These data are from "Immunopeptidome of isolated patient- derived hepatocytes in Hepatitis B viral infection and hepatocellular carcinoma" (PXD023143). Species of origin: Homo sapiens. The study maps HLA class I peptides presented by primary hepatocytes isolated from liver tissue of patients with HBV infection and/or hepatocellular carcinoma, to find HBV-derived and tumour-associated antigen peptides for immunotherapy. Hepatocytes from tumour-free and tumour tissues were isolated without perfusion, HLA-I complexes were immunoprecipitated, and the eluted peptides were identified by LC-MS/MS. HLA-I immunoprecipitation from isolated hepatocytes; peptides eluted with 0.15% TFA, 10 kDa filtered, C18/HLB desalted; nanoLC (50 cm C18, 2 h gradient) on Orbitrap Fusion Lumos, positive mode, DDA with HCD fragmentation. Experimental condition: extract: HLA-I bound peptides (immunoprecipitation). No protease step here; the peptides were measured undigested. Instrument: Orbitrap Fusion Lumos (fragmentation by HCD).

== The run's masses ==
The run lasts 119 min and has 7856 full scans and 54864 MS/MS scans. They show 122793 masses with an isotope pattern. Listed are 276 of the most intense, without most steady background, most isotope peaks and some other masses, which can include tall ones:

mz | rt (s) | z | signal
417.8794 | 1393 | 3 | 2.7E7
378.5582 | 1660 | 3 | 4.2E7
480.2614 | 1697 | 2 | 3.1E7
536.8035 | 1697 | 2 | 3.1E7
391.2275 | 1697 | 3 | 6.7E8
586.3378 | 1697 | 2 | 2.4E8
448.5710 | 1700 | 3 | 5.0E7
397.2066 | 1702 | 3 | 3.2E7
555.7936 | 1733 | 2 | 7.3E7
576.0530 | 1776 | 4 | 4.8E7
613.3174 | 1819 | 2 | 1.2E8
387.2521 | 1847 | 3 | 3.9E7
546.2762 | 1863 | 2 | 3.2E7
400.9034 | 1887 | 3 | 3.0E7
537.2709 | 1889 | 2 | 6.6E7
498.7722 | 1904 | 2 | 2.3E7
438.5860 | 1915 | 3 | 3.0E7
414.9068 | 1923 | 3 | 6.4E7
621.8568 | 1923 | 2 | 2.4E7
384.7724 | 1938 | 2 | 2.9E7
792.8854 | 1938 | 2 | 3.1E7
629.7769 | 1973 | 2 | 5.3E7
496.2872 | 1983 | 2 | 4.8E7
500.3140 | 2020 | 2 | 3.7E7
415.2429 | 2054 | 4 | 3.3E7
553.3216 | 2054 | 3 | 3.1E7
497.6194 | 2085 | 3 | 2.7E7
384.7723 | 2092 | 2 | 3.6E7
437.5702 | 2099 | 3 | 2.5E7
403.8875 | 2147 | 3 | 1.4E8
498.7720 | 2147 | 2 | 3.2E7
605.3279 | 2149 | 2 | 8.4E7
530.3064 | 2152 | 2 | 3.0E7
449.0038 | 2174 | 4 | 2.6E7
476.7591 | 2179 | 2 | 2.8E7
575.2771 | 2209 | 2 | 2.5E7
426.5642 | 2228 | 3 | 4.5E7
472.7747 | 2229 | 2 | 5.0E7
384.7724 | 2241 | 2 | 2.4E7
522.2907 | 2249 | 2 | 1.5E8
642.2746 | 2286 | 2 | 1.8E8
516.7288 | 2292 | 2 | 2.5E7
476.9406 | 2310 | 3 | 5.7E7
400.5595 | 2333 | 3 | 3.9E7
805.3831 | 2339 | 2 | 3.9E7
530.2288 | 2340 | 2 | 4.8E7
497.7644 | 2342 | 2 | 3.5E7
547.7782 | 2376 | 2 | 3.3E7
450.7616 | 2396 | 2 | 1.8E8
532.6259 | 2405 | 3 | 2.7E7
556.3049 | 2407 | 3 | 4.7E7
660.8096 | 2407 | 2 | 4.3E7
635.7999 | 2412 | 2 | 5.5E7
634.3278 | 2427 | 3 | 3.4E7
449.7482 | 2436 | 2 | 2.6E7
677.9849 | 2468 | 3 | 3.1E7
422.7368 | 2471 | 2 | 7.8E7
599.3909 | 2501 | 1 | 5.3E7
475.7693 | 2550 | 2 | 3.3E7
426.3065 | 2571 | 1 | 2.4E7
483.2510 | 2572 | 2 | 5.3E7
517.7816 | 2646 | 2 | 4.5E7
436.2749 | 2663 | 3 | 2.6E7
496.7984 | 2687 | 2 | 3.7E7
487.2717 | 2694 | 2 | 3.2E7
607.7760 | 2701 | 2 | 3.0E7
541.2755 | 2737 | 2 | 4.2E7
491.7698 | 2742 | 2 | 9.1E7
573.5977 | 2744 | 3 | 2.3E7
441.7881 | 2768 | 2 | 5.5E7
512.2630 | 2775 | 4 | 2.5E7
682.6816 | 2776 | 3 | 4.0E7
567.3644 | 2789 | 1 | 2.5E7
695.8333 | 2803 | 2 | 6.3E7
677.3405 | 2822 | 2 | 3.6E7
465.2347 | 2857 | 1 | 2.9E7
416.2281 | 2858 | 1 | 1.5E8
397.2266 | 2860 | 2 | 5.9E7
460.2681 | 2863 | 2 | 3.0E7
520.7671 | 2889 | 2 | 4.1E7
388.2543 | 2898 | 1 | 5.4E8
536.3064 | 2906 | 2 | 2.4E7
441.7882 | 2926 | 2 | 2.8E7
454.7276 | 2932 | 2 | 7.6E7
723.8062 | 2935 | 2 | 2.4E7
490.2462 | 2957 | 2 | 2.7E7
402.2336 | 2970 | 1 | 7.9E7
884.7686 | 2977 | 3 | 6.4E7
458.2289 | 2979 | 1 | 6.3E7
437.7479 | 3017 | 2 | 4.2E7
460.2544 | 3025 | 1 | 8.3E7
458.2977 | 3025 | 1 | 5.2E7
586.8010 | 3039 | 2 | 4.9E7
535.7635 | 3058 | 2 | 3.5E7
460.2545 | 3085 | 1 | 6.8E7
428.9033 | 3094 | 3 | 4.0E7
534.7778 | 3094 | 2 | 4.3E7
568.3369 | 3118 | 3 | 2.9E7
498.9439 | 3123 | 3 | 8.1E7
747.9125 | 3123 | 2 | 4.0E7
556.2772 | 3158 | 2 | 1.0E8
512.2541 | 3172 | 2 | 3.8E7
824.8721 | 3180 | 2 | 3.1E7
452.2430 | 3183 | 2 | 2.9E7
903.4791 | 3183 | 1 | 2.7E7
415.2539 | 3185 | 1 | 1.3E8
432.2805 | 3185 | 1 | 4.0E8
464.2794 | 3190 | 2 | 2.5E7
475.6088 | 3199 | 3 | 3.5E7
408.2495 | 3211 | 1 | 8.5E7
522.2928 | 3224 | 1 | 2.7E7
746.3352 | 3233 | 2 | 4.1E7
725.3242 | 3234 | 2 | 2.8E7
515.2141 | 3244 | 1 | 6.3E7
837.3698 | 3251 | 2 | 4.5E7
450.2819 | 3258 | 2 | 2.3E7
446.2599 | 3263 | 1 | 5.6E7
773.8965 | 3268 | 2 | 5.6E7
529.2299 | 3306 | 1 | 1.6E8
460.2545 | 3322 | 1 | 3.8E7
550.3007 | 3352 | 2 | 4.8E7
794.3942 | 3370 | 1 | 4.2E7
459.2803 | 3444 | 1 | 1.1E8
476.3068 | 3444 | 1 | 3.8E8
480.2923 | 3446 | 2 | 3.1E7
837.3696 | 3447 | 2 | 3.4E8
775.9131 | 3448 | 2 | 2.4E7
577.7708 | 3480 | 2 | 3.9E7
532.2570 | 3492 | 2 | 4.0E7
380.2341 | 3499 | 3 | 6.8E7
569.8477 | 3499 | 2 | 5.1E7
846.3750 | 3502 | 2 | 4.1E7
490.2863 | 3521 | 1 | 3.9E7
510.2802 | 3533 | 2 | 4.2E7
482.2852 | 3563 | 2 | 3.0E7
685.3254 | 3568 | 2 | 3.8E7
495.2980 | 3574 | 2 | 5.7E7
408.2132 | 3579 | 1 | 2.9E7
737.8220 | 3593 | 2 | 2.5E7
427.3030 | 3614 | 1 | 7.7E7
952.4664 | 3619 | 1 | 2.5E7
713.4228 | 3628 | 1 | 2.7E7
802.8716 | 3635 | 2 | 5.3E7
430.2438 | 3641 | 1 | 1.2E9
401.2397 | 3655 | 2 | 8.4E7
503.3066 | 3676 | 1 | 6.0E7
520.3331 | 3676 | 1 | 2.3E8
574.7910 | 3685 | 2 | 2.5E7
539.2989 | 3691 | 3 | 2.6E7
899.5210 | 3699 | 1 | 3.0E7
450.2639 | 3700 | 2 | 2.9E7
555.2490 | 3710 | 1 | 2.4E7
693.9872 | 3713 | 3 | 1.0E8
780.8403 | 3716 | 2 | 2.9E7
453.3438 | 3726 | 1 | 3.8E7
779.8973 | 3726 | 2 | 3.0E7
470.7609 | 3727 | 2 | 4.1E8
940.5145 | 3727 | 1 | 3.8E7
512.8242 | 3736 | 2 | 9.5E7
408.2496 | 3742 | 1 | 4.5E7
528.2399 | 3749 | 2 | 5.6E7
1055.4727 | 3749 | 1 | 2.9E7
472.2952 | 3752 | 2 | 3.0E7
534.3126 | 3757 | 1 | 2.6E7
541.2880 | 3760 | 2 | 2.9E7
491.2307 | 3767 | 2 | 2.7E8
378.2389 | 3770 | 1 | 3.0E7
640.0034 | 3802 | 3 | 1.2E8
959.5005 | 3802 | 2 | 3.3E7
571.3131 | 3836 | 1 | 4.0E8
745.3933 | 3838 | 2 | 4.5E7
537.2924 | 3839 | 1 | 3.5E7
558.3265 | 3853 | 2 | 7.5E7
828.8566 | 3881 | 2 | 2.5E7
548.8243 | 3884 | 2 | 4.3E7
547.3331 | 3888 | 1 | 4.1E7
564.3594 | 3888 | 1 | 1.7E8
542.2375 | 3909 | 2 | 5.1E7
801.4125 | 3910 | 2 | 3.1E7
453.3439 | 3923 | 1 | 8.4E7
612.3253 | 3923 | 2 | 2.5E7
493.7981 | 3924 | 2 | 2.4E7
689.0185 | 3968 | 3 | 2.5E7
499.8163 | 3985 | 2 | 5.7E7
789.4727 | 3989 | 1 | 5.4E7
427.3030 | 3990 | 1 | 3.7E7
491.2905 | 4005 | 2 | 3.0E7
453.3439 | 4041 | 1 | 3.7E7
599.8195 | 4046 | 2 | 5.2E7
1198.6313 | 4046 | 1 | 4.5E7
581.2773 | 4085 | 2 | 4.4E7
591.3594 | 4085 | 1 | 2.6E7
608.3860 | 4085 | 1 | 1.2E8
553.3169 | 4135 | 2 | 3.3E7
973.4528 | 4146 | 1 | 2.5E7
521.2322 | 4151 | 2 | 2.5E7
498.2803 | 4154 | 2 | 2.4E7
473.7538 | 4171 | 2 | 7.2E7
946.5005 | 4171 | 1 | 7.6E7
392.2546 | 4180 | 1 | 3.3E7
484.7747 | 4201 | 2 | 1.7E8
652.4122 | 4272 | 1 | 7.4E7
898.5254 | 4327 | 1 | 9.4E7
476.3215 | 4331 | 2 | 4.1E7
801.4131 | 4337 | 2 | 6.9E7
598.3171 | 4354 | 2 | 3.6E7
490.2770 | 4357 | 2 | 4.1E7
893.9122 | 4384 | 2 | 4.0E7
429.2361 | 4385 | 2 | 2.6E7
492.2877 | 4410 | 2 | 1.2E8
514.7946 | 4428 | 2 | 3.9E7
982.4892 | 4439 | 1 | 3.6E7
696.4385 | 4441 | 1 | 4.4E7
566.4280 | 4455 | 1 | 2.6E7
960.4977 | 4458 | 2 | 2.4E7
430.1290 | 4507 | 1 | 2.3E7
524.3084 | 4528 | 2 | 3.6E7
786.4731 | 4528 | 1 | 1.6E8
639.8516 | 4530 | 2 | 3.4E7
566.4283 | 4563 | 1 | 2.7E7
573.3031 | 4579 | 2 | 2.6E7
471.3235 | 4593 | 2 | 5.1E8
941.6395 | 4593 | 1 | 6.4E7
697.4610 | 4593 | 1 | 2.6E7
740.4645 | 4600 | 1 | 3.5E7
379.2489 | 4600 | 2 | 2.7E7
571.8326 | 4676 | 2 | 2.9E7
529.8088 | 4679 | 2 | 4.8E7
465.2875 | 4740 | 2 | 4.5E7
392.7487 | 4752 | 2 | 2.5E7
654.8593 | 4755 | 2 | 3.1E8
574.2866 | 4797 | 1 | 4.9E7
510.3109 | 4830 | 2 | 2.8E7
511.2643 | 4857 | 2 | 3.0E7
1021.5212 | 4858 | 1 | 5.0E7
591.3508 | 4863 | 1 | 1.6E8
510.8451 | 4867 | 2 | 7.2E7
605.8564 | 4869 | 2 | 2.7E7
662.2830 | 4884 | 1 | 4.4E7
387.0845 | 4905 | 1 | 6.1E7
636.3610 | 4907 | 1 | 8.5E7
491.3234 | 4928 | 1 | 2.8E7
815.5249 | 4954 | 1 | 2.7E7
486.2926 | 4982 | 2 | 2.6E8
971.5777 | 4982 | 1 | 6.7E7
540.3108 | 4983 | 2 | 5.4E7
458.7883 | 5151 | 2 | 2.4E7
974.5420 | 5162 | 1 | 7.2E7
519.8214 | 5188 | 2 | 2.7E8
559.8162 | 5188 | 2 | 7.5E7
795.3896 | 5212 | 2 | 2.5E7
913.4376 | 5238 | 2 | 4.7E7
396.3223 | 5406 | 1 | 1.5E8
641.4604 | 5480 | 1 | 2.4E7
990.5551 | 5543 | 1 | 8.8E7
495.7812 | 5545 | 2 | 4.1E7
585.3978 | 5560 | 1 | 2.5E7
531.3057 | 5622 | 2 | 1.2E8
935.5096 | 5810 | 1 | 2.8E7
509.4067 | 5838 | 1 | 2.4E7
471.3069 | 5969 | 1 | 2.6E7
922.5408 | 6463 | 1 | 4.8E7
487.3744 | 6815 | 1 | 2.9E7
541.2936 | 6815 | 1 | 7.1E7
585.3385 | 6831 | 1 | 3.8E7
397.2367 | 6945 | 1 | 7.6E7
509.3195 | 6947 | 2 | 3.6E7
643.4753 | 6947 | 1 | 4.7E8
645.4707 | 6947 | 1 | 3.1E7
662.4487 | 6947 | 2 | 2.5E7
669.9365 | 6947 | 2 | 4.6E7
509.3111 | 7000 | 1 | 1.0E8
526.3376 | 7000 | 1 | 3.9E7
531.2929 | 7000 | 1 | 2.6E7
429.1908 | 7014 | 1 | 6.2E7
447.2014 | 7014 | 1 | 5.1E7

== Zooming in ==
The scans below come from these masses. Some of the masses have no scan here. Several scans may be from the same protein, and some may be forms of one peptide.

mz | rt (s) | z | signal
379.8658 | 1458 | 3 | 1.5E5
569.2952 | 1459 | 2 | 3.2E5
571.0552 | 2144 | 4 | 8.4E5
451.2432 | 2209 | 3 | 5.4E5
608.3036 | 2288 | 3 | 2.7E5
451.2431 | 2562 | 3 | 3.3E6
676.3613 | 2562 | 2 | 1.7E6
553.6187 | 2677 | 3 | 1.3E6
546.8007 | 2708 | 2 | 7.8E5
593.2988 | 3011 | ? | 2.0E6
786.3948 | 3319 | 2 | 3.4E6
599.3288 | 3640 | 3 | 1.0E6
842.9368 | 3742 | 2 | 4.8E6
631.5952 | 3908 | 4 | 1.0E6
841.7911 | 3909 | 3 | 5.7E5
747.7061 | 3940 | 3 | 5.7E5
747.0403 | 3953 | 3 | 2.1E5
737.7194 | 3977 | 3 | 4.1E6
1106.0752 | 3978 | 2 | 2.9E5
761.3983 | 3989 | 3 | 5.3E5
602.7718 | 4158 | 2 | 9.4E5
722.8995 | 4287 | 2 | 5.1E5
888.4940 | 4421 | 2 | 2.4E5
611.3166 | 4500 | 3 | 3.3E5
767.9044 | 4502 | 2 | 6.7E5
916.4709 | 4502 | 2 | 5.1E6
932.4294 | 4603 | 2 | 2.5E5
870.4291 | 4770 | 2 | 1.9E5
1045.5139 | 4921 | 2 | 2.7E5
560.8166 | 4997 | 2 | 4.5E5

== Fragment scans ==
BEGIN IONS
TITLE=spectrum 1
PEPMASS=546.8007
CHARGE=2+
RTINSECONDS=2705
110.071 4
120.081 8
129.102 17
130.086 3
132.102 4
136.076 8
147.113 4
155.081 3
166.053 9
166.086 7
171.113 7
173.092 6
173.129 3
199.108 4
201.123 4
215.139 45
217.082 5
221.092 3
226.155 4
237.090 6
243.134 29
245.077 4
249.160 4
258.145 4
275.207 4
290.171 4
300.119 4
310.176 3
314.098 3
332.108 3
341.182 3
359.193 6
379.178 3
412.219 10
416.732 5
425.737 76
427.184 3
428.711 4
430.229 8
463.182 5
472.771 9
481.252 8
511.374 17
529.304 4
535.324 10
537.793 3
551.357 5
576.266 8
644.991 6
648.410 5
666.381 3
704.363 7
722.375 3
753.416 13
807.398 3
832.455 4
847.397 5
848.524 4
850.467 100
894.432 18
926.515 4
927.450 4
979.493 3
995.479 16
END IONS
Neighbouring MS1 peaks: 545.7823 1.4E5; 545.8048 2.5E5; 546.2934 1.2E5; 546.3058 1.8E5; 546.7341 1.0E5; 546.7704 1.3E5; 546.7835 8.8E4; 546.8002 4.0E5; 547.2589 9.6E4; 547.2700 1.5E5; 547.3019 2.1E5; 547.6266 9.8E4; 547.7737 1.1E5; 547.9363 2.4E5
Peak assignments: y1 147.113, y2 275.207, y4 551.357, y5 666.381, y6 753.416, y7 850.467, y7(2+) 425.737, b2 243.134, y1-18 129.102, y1-17 130.086, y7-18 832.455, y7-18(2+) 416.732, y8-18(2+) 481.252, a2 215.139, parent-18(2+) 537.793, PSD internal 300.119, PSDY internal 463.182, PSDYL internal 576.266, PSDYLK internal 704.363, imm(Y) 136.076
Candidates, best first:
1. LEPSDYLKK	99%

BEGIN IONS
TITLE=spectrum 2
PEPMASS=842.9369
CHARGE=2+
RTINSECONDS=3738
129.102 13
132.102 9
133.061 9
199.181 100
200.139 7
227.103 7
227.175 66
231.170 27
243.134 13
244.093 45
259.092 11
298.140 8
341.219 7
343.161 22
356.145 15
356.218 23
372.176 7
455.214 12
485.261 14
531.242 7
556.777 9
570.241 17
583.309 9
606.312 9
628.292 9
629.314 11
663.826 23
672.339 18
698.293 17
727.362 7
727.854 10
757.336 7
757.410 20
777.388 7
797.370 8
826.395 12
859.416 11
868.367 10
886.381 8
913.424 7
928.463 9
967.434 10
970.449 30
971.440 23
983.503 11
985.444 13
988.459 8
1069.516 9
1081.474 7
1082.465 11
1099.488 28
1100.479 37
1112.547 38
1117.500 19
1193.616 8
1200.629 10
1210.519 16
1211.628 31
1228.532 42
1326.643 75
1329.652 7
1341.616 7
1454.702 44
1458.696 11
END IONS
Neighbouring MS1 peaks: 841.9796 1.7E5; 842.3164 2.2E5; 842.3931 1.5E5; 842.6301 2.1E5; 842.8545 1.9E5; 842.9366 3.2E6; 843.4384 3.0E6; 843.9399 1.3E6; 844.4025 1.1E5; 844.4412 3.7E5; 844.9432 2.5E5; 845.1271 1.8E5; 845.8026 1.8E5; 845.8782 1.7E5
Peak assignments: y1 132.102, y2 231.170, y8 928.463, y12 1329.652, y13 1458.696, b2 227.175, b3 356.218, b4 485.261, b6 629.314, b7 757.410, b9 983.503, b10 1112.547, b10(2+) 556.777, b11(2+) 606.312, b12 1326.643, b12(2+) 663.826, b13 1454.702, b13(2+) 727.854, b14(2+) 777.388, y3-18 341.219, b11-18 1193.616, a2 199.181, PE internal 227.103, LE internal 243.134, DQ internal 244.093, EE internal 259.092, VDQ internal 343.161, PEE internal 356.145, LEE internal 372.176, PEEV internal 455.214, PEEVD internal 570.241
Candidates, best first:
1. LLEEGSKPEEVDQVL	99%

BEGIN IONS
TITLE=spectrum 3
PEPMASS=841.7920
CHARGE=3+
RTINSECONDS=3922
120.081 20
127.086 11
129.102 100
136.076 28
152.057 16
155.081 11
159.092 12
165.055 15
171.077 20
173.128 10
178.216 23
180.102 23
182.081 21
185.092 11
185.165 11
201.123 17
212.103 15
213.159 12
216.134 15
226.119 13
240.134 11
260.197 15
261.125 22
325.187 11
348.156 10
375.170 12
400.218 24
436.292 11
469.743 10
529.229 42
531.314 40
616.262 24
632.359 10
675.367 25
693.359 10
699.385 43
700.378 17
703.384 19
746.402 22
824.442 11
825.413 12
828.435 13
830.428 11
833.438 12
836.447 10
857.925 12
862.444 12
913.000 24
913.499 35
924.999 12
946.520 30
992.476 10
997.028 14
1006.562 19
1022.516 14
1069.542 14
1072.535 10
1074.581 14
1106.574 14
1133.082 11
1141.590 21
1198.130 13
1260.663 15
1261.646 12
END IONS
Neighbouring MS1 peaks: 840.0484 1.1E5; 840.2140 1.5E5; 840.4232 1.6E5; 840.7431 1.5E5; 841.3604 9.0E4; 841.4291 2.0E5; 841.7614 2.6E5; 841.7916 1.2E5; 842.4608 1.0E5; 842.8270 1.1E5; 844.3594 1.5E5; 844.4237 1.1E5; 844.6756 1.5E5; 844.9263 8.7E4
Peak assignments: y2 260.197, y5 531.314, y7 675.367, y8 746.402, y10 946.520, y11 1074.581, y12 1260.663, y17(2+) 913.000, y22(2+) 1141.590, y23(2+) 1198.130, b7 699.385, b10 1006.562, b12(2+) 632.359, b17(2+) 924.999, b19(2+) 997.028, y22-17(2+) 1133.082, LASQ internal 400.218, PPLK internal 436.292, imm(W) 159.092, y17(2+) 13C 913.499
Candidates, best first:
1. KLASQGNPPLKEWQSLAGSPSSKL	90%

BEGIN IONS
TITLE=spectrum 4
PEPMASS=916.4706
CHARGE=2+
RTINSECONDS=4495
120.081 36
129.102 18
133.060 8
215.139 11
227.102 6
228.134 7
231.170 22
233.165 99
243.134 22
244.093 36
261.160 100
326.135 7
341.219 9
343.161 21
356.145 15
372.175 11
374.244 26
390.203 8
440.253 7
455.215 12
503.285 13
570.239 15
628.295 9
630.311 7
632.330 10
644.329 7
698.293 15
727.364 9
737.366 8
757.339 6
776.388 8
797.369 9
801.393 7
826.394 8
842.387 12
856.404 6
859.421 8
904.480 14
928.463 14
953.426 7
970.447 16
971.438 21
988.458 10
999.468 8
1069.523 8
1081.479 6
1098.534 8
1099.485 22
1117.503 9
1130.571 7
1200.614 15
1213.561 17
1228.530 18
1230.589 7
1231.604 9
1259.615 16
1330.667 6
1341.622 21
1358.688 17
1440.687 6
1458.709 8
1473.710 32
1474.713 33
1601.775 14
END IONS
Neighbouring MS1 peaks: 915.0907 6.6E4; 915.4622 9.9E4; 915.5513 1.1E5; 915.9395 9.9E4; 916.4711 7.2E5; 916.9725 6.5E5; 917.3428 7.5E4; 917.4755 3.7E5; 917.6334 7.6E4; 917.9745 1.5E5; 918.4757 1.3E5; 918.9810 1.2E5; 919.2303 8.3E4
Compared with scan 2, the neutral mass is about 147.07 Da heavier. Recurring here: scan 2's y2, y8 and y13. Moved by the same mass: that scan's b2 to 374.244 (b3 here), b3 to 503.285 (b4 here), b4 to 632.330 (b5 here), b6 to 776.388 (b7 here), b7 to 904.480 (b8 here).
Peak assignments: y2 231.170, y8 928.463, y11 1200.614, y13 1458.709, b2 261.160, b3 374.244, b4 503.285, b5 632.330, b7 776.388, b8 904.480, b10 1130.571, b11 1259.615, b11(2+) 630.311, b12 1358.688, b13 1473.710, b13(2+) 737.366, b14 1601.775, b14(2+) 801.393, y3-18 341.219, y13-18 1440.687, a2 233.165, LE-28 internal 215.139, PE internal 227.102, QV internal 228.134, LE internal 243.134, DQ internal 244.093, VDQ internal 343.161, PEE internal 356.145, LEE internal 372.175, PEEV internal 455.215, PEEVD internal 570.239, imm(F) 120.081, b13 13C 1474.713
Candidates, best first:
1. FLLEEGSKPEEVDQVL	99%

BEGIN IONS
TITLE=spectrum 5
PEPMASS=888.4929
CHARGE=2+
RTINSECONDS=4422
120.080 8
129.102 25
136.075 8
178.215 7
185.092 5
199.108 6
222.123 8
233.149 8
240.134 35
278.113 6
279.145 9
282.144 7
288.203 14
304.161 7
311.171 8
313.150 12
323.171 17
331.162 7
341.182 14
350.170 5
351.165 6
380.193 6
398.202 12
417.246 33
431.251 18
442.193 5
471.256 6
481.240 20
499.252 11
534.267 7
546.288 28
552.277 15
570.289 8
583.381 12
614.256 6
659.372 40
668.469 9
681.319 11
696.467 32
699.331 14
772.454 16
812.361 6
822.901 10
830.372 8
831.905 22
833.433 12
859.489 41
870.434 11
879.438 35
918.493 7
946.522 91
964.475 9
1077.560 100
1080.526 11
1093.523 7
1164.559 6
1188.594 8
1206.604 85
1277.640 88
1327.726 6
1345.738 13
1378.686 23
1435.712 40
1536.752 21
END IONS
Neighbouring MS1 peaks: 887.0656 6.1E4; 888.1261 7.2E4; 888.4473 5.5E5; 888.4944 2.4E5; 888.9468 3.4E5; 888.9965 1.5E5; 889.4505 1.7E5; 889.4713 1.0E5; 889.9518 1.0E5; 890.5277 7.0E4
Peak assignments: y2 233.149, y4 431.251, y10 1080.526, b5 583.381, b6 696.467, b12 1345.738, b12-18 1327.726, a6 668.469, imm(Y) 136.075
Candidates, best first:
1. KLLEVIPSQYSSPTTI	90%

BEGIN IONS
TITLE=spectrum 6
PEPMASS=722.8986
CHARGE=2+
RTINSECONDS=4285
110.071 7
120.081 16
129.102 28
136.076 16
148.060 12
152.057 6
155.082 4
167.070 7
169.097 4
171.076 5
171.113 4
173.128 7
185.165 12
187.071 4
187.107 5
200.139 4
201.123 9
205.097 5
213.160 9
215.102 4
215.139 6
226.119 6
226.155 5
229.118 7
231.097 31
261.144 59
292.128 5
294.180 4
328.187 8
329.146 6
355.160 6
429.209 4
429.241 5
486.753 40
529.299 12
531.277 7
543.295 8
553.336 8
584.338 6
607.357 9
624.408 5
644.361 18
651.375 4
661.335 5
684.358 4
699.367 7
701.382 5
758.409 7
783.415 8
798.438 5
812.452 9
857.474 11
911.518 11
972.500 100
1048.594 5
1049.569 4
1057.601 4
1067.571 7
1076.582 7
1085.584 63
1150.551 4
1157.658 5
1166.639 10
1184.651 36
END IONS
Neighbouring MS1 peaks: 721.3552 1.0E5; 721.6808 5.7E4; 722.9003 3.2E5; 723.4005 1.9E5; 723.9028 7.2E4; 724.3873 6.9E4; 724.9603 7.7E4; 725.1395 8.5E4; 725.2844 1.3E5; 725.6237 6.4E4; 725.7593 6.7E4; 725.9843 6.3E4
Peak assignments: y1 148.060, y2 261.144, b5 531.277, b6 644.361, b7 701.382, b8 758.409, b9 857.474, b9(2+) 429.241, b10 972.500, b10(2+) 486.753, b11 1085.584, b11(2+) 543.295, b12 1184.651, b7-17 684.358, b11-18 1067.571, b12-18 1166.639, SV-18 internal 169.097, LG internal 171.113, LV-28 internal 185.165, SV internal 187.107, DL-28 internal 201.123, LV internal 213.160, VD internal 215.102, DL internal 229.118, VDL internal 328.187, GGVD internal 329.146
Candidates, best first:
1. SSVKELGGVDLVIE	98%

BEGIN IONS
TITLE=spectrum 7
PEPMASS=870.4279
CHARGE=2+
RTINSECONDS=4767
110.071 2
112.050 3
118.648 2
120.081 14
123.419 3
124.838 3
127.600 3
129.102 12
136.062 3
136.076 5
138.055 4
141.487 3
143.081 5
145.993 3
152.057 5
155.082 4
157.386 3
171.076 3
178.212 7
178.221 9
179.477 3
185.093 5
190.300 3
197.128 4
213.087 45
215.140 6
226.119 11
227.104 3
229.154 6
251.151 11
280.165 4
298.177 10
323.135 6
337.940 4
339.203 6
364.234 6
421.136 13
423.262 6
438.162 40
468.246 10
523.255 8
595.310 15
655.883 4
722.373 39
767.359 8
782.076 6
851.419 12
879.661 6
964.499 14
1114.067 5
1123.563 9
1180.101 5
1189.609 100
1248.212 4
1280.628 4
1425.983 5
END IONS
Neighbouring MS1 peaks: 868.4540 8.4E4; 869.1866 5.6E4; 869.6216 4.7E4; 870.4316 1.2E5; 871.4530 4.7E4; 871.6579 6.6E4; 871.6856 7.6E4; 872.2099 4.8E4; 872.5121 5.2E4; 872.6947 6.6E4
Peak assignments: y3 423.262, y6 722.373, y7 851.419, y8 964.499, y10 1189.609, y10(2+) 595.310, b3 323.135, b4 438.162, y1-18 129.102, b4-17 421.136, PS internal 185.093, PD internal 213.087, PQ internal 226.119, EP internal 227.104, IPQ internal 339.203, PQLE internal 468.246, imm(Y) 136.076
Candidates, best first:
1. [Gln->pyro-Glu]-QNPDIPQLEPSDYLK	99%

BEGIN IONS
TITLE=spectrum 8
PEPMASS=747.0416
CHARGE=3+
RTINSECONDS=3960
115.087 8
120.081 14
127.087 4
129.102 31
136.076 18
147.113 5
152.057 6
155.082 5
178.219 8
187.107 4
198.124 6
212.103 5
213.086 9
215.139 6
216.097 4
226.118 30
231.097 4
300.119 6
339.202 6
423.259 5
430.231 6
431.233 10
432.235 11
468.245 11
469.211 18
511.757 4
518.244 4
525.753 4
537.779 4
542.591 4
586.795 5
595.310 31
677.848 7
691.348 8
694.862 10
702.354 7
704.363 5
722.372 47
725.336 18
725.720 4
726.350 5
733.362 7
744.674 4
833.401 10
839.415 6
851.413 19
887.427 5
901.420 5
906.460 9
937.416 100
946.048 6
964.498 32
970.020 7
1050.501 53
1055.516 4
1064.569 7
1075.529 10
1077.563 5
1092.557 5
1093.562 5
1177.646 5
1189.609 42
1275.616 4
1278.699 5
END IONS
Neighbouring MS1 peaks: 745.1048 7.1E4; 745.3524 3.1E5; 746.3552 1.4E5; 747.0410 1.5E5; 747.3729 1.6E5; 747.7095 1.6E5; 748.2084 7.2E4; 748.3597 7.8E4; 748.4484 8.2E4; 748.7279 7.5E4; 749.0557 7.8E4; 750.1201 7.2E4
Relative to scan 7, this peptide measures about 499.26 Da heavier. Recurring here: that scan's y3, y6, y7, y8, y10 and y10(2+). Shifted by that mass: that scan's b4 to 937.416 (b7 here).
Peak assignments: y1 147.113, y3 423.259, y6 722.372, y7 851.413, y8 964.498, y9 1092.557, y10 1189.609, y10(2+) 595.310, b5 725.336, b7 937.416, b7(2+) 469.211, b8 1050.501, b8(2+) 525.753, b10 1275.616, y1-18 129.102, y6-18 704.363, y7-18 833.401, y9-17 1075.529, y9-18(2+) 537.779, y10-17(2+) 586.795, PQ-28 internal 198.124, NP internal 212.103, PD internal 213.086, PQ internal 226.118, PSD internal 300.119, IPQ internal 339.202, PQLE internal 468.245, imm(Y) 136.076, y9 13C 1093.562
Candidates, best first:
1. YYRQNPDIPQLEPSDYLK	99%

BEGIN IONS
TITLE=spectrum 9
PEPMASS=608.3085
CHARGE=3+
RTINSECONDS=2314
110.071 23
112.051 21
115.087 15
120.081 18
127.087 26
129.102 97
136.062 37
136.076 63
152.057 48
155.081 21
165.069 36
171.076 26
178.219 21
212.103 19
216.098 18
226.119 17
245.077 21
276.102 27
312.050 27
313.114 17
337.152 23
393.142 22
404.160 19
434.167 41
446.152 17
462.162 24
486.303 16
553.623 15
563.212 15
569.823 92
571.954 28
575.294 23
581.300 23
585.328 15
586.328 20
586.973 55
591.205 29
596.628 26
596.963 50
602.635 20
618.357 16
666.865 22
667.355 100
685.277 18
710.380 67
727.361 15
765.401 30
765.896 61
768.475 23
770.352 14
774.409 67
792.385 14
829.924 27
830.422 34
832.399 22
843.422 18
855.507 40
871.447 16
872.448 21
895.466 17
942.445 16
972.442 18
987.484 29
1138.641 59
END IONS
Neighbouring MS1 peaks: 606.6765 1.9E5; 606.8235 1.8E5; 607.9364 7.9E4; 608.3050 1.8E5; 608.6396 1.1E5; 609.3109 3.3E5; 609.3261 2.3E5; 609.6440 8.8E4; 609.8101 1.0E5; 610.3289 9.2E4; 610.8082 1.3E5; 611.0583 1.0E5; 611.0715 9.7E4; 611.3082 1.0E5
Peak assignments: y4 486.303, y7 768.475, y8 855.507, y10 1138.641, y10(2+) 569.823, y12(2+) 666.865, y13(2+) 710.380, y14(2+) 774.409, b2 276.102, b3 404.160, b6 685.277, y14-18(2+) 765.401, y14-17(2+) 765.896, y15-17(2+) 829.924, b2-64 212.103, b15-18(2+) 843.422, parent-64(3+) 586.973, parent-17(3+) 602.635, imm(H) 110.071, y15-17(2+) 13C 830.422
Candidates, best first:
1. M[Oxidation]QQSGHPWSGPKPRLT	90%

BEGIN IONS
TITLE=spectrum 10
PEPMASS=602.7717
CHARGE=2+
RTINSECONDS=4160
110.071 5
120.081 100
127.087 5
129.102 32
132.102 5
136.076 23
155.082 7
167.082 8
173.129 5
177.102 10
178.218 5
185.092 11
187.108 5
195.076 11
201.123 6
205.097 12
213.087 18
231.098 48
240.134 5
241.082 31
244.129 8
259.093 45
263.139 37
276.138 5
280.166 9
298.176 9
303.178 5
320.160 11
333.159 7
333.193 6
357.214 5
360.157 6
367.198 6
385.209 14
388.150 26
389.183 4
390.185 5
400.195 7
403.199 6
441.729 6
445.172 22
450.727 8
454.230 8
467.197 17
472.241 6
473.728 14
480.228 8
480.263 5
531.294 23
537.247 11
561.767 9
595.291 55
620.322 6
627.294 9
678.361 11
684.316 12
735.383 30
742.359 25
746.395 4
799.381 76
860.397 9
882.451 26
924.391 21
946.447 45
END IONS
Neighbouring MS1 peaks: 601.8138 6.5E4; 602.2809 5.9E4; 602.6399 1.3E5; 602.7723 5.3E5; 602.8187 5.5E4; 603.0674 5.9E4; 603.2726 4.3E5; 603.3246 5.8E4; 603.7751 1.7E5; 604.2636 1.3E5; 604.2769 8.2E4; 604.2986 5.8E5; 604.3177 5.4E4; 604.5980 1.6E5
Peak assignments: y2 263.139, y3 320.160, y4 467.197, y5 595.291, y6 742.359, y7 799.381, y7(2+) 400.195, y8 946.447, y8(2+) 473.728, b2 259.093, y4-64 403.199, y5-64 531.294, y6-64 678.361, y7-64 735.383, y8-64 882.451, y8-64(2+) 441.729, b2-18 241.082, b3-18 388.150, b4-18 445.172, b8-18 924.391, a2 231.098, GP-28 internal 127.087, GP internal 155.082, FG-28 internal 177.102, FG internal 205.097, KM[Oxidation] internal 276.138, KM[Oxidation]G internal 333.159, GFK internal 333.193, GFKM[Oxidation] internal 480.228, FGFK internal 480.263, imm(F) 120.081
Candidates, best first:
1. EEFGFKM[Oxidation]GPF	99%

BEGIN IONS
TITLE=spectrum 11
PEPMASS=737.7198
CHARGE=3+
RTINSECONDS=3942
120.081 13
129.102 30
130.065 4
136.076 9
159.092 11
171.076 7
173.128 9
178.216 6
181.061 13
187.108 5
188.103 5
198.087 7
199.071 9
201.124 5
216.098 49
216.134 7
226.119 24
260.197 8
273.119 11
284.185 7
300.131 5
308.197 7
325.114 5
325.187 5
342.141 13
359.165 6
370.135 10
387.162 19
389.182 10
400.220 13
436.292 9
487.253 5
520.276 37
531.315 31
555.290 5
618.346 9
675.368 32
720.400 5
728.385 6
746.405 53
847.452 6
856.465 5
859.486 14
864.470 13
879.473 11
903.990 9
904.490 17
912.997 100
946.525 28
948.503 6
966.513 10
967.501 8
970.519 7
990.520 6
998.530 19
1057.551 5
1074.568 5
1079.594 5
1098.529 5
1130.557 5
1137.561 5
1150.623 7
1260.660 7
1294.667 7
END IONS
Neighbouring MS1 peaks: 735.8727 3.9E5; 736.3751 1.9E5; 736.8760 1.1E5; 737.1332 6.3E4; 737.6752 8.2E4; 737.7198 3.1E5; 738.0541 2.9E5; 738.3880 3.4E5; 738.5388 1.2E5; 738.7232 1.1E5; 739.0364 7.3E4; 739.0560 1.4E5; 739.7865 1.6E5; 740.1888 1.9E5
Compared with scan 3, the neutral mass is about 312.22 Da lighter. The peaks in common include scan 3's y2, y5, y7, y8, y10, y12 and y17(2+). Moved by the same mass: that scan's b7 to 387.162 (b4 here).
Peak assignments: y2 260.197, y5 531.315, y6 618.346, y7 675.368, y8 746.405, y9 859.486, y10 946.525, y12 1260.660, y16(2+) 864.470, y17(2+) 912.997, y19(2+) 998.530, b2 216.098, b3 273.119, b4 387.162, b10 1137.561, y11-17 1057.551, y17-18(2+) 903.990, y17-17(2+) 904.490, b2-18 198.087, b2-17 199.071, b4-17 370.135, a2 188.103, a4 359.165, SL-28 internal 173.128, SL internal 201.124, SK internal 216.134, QGN internal 300.131, PPL internal 308.197, QSLA internal 400.220, PPLK internal 436.292, imm(W) 159.092
Candidates, best first:
1. SQGNPPLKEWQSLAGSPSSKL	99%

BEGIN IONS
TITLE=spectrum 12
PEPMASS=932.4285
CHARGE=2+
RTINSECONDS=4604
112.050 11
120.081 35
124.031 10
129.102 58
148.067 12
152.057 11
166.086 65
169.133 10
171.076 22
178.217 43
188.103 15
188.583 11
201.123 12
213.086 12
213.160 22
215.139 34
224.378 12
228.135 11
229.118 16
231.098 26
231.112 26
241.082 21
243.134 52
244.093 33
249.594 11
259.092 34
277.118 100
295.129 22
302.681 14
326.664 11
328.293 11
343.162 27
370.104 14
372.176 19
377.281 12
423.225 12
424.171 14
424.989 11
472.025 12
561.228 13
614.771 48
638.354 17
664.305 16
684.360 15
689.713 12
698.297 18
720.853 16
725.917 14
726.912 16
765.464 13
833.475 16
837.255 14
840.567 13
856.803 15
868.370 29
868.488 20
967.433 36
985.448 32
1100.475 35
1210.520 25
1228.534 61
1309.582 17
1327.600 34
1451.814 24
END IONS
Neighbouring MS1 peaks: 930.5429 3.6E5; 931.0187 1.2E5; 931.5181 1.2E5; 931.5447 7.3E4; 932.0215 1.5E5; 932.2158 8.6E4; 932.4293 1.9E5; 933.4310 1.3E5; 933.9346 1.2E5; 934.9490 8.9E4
Peak assignments: y1 166.086, y2 295.129, y3 424.171, b2 259.092, b9 985.448, b10 1100.475, b11 1228.534, b11(2+) 614.771, b12 1327.600, b12(2+) 664.305, b13(2+) 720.853, y2-18 277.118, b2-18 241.082, b8-18 868.370, b9-18 967.433, b11-18 1210.520, b12-18 1309.582, a2 231.098, EV-28 internal 201.123, VL internal 213.160, LE-28 internal 215.139, QV internal 228.135, EV internal 229.118, LE internal 243.134, DQ internal 244.093, VDQ internal 343.162, LEE internal 372.176, PEEVDQ internal 698.297, imm(F) 120.081
Candidates, best first:
1. EEGSKPEEVDQVLEEF	99%

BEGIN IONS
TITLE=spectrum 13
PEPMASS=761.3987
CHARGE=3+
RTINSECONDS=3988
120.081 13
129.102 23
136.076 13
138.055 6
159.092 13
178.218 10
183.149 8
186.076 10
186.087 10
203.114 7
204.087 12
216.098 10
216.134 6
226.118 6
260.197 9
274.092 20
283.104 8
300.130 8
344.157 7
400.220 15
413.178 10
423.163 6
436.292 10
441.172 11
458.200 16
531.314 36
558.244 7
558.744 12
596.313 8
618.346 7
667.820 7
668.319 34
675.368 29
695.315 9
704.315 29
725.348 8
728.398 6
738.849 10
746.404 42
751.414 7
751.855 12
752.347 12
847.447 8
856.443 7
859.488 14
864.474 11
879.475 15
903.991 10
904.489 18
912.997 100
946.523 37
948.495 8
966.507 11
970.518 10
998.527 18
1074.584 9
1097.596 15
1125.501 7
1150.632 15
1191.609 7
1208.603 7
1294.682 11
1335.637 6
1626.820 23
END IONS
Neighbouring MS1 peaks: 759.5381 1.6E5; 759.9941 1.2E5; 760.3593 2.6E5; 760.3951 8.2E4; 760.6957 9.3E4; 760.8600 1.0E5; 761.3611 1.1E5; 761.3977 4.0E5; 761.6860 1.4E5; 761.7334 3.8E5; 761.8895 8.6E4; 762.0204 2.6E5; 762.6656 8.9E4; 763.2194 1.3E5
Relative to scan 11, the neutral mass is about 71.04 Da heavier. Shared peaks include scan 11's y6, y7, y8, y9, y10, y16(2+), y17(2+) and y19(2+). Moved by the same mass: scan 11's b3 to 344.157 (b4 here), b4 to 458.200 (b5 here), b10 to 1208.603 (b11 here).
Peak assignments: y2 260.197, y5 531.314, y6 618.346, y7 675.368, y8 746.404, y9 859.488, y10 946.523, y11 1074.584, y16(2+) 864.474, y17(2+) 912.997, y19(2+) 998.527, b4 344.157, b5 458.200, b11 1208.603, y8-18 728.398, y17-18(2+) 903.991, y17-17(2+) 904.489, b5-17 441.172, QG internal 186.087, SQ internal 216.098, SK internal 216.134, QGN internal 300.130, QSLA internal 400.220, PPLK internal 436.292, PPLKEW internal 751.414, imm(W) 159.092
Candidates, best first:
1. ASQGNPPLKEWQSLAGSPSSKL	99%

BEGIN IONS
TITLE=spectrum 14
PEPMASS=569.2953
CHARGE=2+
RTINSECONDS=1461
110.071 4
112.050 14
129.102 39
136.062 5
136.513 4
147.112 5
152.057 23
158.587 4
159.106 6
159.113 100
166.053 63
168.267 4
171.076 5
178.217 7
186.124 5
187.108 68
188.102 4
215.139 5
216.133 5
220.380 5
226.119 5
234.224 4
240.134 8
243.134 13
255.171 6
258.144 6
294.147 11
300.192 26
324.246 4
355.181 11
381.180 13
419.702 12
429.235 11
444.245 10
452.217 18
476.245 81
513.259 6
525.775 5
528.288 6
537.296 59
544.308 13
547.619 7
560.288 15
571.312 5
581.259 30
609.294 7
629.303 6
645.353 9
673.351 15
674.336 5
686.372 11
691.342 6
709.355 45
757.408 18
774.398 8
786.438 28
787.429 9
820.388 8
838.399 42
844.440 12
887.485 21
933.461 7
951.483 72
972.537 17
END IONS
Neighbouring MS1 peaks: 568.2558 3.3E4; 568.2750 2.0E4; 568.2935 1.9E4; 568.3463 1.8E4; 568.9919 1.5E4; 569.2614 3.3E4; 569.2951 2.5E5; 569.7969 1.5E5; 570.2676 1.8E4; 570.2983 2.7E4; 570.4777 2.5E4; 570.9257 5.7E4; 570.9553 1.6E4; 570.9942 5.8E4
Peak assignments: y1 166.053, y2 294.147, y3 381.180, y4 452.217, y5 581.259, y6 709.355, y6(2+) 355.181, y7 838.399, y7(2+) 419.702, y8 951.483, y8(2+) 476.245, y9(2+) 525.775, b2 187.108, b3 300.192, b4 429.235, b6 686.372, b7 757.408, b8 844.440, b9 972.537, y6-64 645.353, y6-18 691.342, y7-64 774.398, y7-18 820.388, y8-64 887.485, y8-64(2+) 444.245, a2 159.113, parent-64(2+) 537.296, parent-18(2+) 560.288, LE-28 internal 215.139, SK internal 216.133, EK-18 internal 240.134, LE internal 243.134, EK internal 258.144
Candidates, best first:
1. SVLEKEASKM[Oxidation]	99%

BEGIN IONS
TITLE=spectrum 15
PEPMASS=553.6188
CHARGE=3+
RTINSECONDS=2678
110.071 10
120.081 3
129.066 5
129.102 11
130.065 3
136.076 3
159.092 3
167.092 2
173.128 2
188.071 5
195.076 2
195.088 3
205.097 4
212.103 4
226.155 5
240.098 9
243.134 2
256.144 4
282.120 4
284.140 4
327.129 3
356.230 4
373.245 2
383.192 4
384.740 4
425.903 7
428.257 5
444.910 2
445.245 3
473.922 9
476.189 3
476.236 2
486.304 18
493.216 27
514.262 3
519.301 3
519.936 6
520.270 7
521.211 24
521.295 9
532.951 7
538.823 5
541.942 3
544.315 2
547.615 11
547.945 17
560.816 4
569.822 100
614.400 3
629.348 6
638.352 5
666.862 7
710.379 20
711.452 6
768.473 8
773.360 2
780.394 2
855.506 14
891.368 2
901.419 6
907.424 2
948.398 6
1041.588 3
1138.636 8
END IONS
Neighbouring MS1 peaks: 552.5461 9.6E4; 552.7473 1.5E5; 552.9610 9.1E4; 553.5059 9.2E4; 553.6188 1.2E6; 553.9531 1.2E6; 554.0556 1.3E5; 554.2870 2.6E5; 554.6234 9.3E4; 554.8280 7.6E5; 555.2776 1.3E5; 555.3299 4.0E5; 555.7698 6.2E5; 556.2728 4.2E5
Relative to scan 9, this peptide measures about 164.07 Da lighter. The peaks in common include scan 9's y4, y7, y8, y10, y10(2+), y12(2+) and y13(2+). Shifted by that mass: that scan's b3 to 240.098 (b2 here), b6 to 521.211 (b5 here).
Peak assignments: y4 486.304, y5 614.400, y6 711.452, y6(2+) 356.230, y7 768.473, y7(2+) 384.740, y8 855.506, y8(2+) 428.257, y9 1041.588, y9(2+) 521.295, y10 1138.636, y10(2+) 569.822, y11(2+) 638.352, y12(2+) 666.862, y12(3+) 444.910, y13(2+) 710.379, y13(3+) 473.922, b2 240.098, b3 327.129, b5 521.211, b8 891.368, b9 948.398, y10-18(2+) 560.816, y11-18(2+) 629.348, a2 212.103, a5 493.216, parent-18(3+) 547.615, parent-17(3+) 547.945, GH-28 internal 167.092, GH internal 195.088, PK internal 226.155, PW-28 internal 256.144, SGH internal 282.120, PW internal 284.140, imm(H) 110.071, imm(W) 159.092, y12(3+) 13C 445.245
Candidates, best first:
1. [Gln->pyro-Glu]-QQSGHPWSGPKPRLT	99%

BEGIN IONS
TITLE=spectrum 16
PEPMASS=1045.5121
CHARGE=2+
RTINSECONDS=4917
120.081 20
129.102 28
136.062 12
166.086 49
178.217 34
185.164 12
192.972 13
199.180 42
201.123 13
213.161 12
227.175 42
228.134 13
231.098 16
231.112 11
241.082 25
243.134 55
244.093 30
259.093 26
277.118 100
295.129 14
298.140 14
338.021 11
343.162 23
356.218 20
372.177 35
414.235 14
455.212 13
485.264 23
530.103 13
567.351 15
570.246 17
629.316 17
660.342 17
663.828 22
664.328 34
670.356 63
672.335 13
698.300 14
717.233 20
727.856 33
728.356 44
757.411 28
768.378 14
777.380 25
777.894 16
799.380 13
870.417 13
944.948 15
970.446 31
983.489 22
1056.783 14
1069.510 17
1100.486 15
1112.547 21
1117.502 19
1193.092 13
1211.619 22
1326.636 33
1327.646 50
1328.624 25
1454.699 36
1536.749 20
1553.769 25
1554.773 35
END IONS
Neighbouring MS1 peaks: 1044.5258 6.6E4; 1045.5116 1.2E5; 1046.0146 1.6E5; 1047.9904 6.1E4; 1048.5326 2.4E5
Compared with scan 12, the neutral mass is about 226.17 Da heavier. Shared peaks include that scan's y1 and y2. Shifted by that mass, divided by the ion's charge: that scan's b2 to 485.264 (b4 here), b9 to 1211.619 (b11 here), b10 to 1326.636 (b12 here), b11 to 1454.699 (b13 here), b11(2+) to 727.856 (b13(2+) here).
Peak assignments: y1 166.086, y2 295.129, b2 227.175, b3 356.218, b4 485.264, b6 629.316, b7 757.411, b10 1112.547, b11 1211.619, b12 1326.636, b12(2+) 663.828, b13 1454.699, b13(2+) 727.856, b14 1553.769, b14(2+) 777.380, y2-18 277.118, b14-17 1536.749, b14-18(2+) 768.378, a2 199.180, VL-28 internal 185.164, VL internal 213.161, QV internal 228.134, EE-28 internal 231.098, EE-18 internal 241.082, LE internal 243.134, DQ internal 244.093, EE internal 259.093, VDQ internal 343.162, LEE internal 372.177, PEEV internal 455.212, PEEVDQ internal 698.300, imm(F) 120.081, b12(2+) 13C 664.328, b13(2+) 13C 728.356, b12 13C 1327.646, b14 13C 1554.773
Candidates, best first:
1. LLEEGSKPEEVDQVLEEF	99%

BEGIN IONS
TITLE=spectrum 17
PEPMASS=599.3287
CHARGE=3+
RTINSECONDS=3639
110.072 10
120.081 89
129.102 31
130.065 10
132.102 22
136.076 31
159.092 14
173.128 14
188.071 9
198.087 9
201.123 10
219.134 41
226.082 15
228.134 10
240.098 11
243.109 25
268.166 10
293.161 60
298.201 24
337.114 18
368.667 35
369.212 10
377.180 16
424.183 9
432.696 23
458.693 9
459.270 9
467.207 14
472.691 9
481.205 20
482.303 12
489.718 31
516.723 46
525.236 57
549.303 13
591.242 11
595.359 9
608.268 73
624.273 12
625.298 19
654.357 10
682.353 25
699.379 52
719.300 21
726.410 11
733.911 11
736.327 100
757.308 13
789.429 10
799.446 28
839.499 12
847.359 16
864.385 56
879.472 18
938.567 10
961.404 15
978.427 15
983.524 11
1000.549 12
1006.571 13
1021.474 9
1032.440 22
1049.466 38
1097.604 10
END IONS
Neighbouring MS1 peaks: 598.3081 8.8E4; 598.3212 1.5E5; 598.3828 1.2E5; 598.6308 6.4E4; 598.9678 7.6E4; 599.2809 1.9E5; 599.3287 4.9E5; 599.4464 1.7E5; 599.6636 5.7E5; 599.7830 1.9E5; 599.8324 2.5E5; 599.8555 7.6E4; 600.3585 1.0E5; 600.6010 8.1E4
Relative to scan 3, this peptide measures about 727.39 Da lighter. Recurring here: that scan's b7 and b10. Shifted by that mass, divided by the ion's charge: scan 3's y10 to 219.134 (y2 here), y17(2+) to 549.303 (y9(2+) here).
Peak assignments: y1 132.102, y2 219.134, y8 1000.549, y9 1097.604, y9(2+) 549.303, b7 699.379, b10 1006.571, b14(2+) 789.429, y2-18 201.123, y8-17 983.524, b7-17 682.353, imm(W) 159.092
Candidates, best first:
1. KLASQGNPPLKEWQSL	90%

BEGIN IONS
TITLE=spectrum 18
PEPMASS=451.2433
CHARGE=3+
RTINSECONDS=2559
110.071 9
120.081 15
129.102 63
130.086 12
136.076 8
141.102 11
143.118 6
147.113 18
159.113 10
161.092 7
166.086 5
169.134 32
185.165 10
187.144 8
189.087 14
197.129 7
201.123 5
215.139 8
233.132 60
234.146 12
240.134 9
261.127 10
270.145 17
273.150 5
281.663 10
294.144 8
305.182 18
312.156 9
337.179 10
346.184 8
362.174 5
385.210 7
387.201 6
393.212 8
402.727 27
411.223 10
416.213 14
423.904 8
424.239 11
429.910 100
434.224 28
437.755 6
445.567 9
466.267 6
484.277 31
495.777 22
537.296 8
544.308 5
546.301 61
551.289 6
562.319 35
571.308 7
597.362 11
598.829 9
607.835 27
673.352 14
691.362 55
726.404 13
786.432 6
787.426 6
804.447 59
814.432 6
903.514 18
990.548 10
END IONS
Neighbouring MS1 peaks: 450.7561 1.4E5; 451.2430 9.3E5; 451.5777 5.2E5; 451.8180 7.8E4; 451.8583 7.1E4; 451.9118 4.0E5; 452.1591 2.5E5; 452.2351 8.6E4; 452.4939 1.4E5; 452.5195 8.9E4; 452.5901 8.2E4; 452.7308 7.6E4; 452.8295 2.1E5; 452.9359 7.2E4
Peak assignments: y1 147.113, y2 234.146, y3 305.182, y4 434.224, y5 562.319, y5(2+) 281.663, y6 691.362, y6(2+) 346.184, y7 804.447, y7(2+) 402.727, y8 903.514, y9 990.548, y9(2+) 495.777, y10(2+) 546.301, b2 261.127, b3 362.174, y1-18 129.102, y1-17 130.086, y4-18 416.213, y5-18 544.308, y5-17(2+) 273.150, y6-18 673.352, y6-18(2+) 337.179, y7-18 786.432, y7-17 787.426, y10-18(2+) 537.296, b2-64 197.129, b4-64 385.210, b5-64 484.277, b6-64 597.362, b7-64 726.404, a2 233.132, parent-64(3+) 429.910, parent-17(3+) 445.567, TS-28 internal 161.092, IT-28 internal 187.144, TS internal 189.087, IT internal 215.139
Candidates, best first:
1. M[Oxidation]ITSVLEKEASK	99%

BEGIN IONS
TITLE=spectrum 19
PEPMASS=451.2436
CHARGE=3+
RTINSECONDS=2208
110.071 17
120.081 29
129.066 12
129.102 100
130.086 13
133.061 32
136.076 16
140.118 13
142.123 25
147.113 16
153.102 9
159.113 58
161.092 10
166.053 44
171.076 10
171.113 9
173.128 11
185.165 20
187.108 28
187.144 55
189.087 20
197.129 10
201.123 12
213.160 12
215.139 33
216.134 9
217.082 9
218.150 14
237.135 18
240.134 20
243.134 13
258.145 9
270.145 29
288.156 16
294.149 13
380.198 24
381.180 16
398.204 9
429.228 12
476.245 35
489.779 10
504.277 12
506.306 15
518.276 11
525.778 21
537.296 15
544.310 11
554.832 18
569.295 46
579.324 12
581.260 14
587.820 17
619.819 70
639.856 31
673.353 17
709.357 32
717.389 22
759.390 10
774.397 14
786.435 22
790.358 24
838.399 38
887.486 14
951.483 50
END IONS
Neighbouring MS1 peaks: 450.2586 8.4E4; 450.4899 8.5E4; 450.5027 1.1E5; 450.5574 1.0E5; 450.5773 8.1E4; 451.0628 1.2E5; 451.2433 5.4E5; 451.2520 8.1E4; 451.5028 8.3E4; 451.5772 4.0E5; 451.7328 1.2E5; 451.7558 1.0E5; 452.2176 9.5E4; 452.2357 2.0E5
Relative to scan 14, the neutral mass is about 214.13 Da heavier. The peaks in common include scan 14's y2, y3, y5, y6, y7, y8, y8(2+) and y9(2+).
Peak assignments: y1 166.053, y2 294.149, y3 381.180, y5 581.260, y6 709.357, y7 838.399, y8 951.483, y8(2+) 476.245, y9(2+) 525.778, y10(2+) 569.295, y11(2+) 619.819, b2 215.139, y7-64 774.397, y8-64 887.486, y10-64(2+) 537.296, y11-64(2+) 587.820, b2-18 197.129, a2 187.144, TSV-18 internal 270.145, TSV internal 288.156
Candidates, best first:
1. ITSVLEKEASKM[Oxidation]	99%

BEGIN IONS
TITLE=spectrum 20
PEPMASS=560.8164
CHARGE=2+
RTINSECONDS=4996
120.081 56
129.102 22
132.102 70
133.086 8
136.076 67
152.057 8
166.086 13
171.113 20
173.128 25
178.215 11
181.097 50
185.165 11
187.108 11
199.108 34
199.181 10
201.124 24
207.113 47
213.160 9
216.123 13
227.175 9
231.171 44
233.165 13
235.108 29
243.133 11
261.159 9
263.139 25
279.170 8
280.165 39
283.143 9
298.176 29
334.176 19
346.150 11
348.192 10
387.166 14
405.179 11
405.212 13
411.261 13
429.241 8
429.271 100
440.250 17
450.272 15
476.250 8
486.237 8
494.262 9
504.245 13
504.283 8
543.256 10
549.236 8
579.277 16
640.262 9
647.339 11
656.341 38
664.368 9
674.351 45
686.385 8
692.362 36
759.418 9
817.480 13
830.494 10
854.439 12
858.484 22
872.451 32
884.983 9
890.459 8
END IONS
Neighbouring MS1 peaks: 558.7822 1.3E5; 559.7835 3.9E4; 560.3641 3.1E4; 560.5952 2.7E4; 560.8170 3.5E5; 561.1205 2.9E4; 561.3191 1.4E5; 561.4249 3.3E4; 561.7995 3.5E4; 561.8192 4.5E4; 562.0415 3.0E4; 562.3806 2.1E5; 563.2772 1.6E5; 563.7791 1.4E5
Peak assignments: y1 132.102, y2 231.171, y4 429.271, b2 235.108, b6 579.277, b7 692.362, b9 890.459, y2-18 213.160, y4-18 411.261, b4-18 405.179, b5-18 504.245, b7-18 674.351, b9-18 872.451, a2 207.113, a7 664.368, GL internal 171.113, TV-28 internal 173.128, PT-18 internal 181.097, PT internal 199.108, TV internal 201.124, PTV-18 internal 280.165, PTV internal 298.176, imm(Y) 136.076
Candidates, best first:
1. YASTVGLPTVL	95%

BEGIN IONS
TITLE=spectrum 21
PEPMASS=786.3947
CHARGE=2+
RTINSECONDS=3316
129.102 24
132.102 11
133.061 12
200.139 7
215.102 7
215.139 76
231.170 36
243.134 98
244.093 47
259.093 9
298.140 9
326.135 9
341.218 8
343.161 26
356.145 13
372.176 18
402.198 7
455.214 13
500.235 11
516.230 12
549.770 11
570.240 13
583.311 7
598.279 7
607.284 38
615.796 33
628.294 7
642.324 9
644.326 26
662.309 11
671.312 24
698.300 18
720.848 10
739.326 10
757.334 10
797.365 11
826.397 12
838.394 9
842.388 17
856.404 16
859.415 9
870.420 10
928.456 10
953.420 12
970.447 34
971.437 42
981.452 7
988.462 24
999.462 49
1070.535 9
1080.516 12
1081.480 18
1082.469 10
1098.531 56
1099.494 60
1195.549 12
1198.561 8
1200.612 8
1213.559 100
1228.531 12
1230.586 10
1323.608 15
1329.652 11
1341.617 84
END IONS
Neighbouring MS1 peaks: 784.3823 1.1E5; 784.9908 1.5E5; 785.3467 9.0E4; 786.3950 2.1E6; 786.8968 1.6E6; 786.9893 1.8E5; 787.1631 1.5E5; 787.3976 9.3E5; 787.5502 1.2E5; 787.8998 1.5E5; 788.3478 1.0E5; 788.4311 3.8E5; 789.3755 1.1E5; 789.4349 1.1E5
Against scan 2, the neutral mass is about 113.08 Da lighter. Shared peaks include scan 2's y1, y2, y8 and y12. Moved by the same mass: scan 2's b3 to 243.134 (b2 here), b4 to 372.176 (b3 here), b6 to 516.230 (b5 here), b7 to 644.326 (b6 here), b9 to 870.420 (b8 here).
Peak assignments: y1 132.102, y2 231.170, y8 928.456, y11 1200.612, y12 1329.652, b2 243.134, b3 372.176, b5 516.230, b6 644.326, b8 870.420, b9 999.462, b9(2+) 500.235, b10 1098.531, b10(2+) 549.770, b11 1213.559, b11(2+) 607.284, b12 1341.617, b12(2+) 671.312, b13(2+) 720.848, y3-18 341.218, b9-18 981.452, b10-18 1080.516, b11-18 1195.549, b11-18(2+) 598.279, b12-18 1323.608, b12-18(2+) 662.309, a2 215.139, a10 1070.535, VD internal 215.102, DQ internal 244.093, EE internal 259.093, VDQ internal 343.161, PEE internal 356.145, EGSK internal 402.198, PEEV internal 455.214, PEEVD internal 570.240, PEEVDQ internal 698.300
Candidates, best first:
1. LEEGSKPEEVDQVL	99%

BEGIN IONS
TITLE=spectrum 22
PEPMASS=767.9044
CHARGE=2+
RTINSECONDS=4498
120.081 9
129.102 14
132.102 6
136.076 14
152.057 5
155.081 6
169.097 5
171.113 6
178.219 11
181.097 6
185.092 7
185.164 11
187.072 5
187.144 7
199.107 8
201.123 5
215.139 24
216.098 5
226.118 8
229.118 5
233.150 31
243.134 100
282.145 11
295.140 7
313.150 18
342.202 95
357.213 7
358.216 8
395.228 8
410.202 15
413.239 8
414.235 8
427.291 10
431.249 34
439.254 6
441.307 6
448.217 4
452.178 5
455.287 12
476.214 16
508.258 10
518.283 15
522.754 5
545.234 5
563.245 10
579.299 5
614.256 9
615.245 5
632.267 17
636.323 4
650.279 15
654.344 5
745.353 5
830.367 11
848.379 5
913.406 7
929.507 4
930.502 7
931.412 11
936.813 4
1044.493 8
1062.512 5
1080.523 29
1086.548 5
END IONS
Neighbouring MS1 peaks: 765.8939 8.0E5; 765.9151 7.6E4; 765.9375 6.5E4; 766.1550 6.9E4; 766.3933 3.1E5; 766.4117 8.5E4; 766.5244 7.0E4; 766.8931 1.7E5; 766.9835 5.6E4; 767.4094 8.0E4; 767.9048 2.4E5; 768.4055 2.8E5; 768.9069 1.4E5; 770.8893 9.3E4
Against scan 5, this peptide measures about 241.18 Da lighter. Recurring here: scan 5's y2, y4 and y10. Shifted by that mass: scan 5's b5 to 342.202 (b3 here), b6 to 455.287 (b4 here).
Peak assignments: y1 132.102, y2 233.150, y4 431.249, y5 518.283, y10 1080.523, b2 243.134, b3 342.202, b4 455.287, b8 930.502, y4-18 413.239, y10-18 1062.512, b10-18 1086.548, a2 215.139, a4 427.291, PT-28 internal 171.113, PT-18 internal 181.097, PS internal 185.092, PT internal 199.107, EV-28 internal 201.123, SQ internal 216.098, EV internal 229.118, PSQ-18 internal 295.140, PSQ internal 313.150, EVIP internal 439.254, PSQY internal 476.214, PSQYS internal 563.245, PSQYSS internal 650.279, imm(Y) 136.076
Candidates, best first:
1. LEVIPSQYSSPTTI	99%

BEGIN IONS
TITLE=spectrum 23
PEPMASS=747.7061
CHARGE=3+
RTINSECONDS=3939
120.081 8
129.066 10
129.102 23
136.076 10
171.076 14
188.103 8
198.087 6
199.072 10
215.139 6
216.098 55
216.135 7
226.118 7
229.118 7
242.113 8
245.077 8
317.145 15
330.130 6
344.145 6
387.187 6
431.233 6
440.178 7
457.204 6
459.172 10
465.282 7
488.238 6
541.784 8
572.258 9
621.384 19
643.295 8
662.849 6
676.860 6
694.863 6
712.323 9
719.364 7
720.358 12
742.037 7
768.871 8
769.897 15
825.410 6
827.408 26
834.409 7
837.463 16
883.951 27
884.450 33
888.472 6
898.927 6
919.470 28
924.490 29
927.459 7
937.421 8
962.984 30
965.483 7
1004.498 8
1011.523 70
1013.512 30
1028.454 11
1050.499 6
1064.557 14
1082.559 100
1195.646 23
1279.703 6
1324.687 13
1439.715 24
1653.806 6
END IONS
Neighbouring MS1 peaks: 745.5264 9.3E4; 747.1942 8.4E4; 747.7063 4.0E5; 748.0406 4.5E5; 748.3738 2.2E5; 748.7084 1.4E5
Peak assignments: y4 465.282, y5 621.384, y7 837.463, y8 924.490, y9 1011.523, y10 1082.559, y10(2+) 541.784, y11 1195.646, y12 1324.687, y12(2+) 662.849, y13 1439.715, y13(2+) 720.358, y14(2+) 769.897, y15 1653.806, y15(2+) 827.408, y16(2+) 883.951, y17(2+) 919.470, y18(2+) 962.984, y19(2+) 1013.512, b2 216.098, b3 317.145, y10-18 1064.557, y19-18(2+) 1004.498, b2-18 198.087, b2-17 199.072, b5-18 457.204, b10-18 1028.454, a2 188.103, parent-17(3+) 742.037, LD internal 229.118, DE internal 245.077, DVD internal 330.130, VDE internal 344.145, SALD internal 387.187, DVDE internal 459.172, y16(2+) 13C 884.450
Candidates, best first:
1. TNTSALDVDEIASSTDRPHLV	99%

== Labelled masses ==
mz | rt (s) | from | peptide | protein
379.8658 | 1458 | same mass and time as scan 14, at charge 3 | SVLEKEASKM[Oxidation] | EHHADH
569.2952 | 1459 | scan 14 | SVLEKEASKM[Oxidation] | EHHADH
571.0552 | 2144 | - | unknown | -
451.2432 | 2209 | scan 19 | ITSVLEKEASKM[Oxidation] | EHHADH
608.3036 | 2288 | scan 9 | M[Oxidation]QQSGHPWSGPKPRLT | EHHADH
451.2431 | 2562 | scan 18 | M[Oxidation]ITSVLEKEASK | EHHADH
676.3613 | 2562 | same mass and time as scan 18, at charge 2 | M[Oxidation]ITSVLEKEASK | EHHADH
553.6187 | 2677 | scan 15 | [Gln->pyro-Glu]-QQSGHPWSGPKPRLT | EHHADH
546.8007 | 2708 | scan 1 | LEPSDYLKK | EHHADH
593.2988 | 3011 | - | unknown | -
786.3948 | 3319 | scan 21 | LEEGSKPEEVDQVL | EHHADH
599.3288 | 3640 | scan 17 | KLASQGNPPLKEWQSL | EHHADH
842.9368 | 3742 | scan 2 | LLEEGSKPEEVDQVL | EHHADH
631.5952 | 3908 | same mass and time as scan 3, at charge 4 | KLASQGNPPLKEWQSLAGSPSSKL | EHHADH
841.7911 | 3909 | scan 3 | KLASQGNPPLKEWQSLAGSPSSKL | EHHADH
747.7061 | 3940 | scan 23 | TNTSALDVDEIASSTDRPHLV | EHHADH
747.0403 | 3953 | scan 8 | YYRQNPDIPQLEPSDYLK | EHHADH
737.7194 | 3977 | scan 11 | SQGNPPLKEWQSLAGSPSSKL | EHHADH
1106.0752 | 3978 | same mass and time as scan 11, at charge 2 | SQGNPPLKEWQSLAGSPSSKL | EHHADH
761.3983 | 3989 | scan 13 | ASQGNPPLKEWQSLAGSPSSKL | EHHADH
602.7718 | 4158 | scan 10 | EEFGFKM[Oxidation]GPF | EHHADH
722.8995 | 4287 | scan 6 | SSVKELGGVDLVIE | EHHADH
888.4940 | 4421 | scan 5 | KLLEVIPSQYSSPTTI | EHHADH
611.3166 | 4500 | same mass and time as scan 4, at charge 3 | FLLEEGSKPEEVDQVL | EHHADH
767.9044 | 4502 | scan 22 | LEVIPSQYSSPTTI | EHHADH
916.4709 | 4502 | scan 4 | FLLEEGSKPEEVDQVL | EHHADH
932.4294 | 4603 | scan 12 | EEGSKPEEVDQVLEEF | EHHADH
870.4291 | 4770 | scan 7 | [Gln->pyro-Glu]-QNPDIPQLEPSDYLK | EHHADH
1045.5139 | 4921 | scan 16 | LLEEGSKPEEVDQVLEEF | EHHADH
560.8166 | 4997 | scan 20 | YASTVGLPTVL | EHHADH

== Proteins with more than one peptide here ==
- Scans 1, 2, 3, 4, 5, 6, 7, 8, 9, 10, 11, 12, 13, 14, 15, 16, 17, 18, 19, 20, 21, 22 and 23: 23 peptides of Peroxisomal bifunctional enzyme (EHHADH, Q08426). These scans cover residues 339-380, 408-428, 441-456, 494-519, 666-676 and 682-723 of its 723 residues.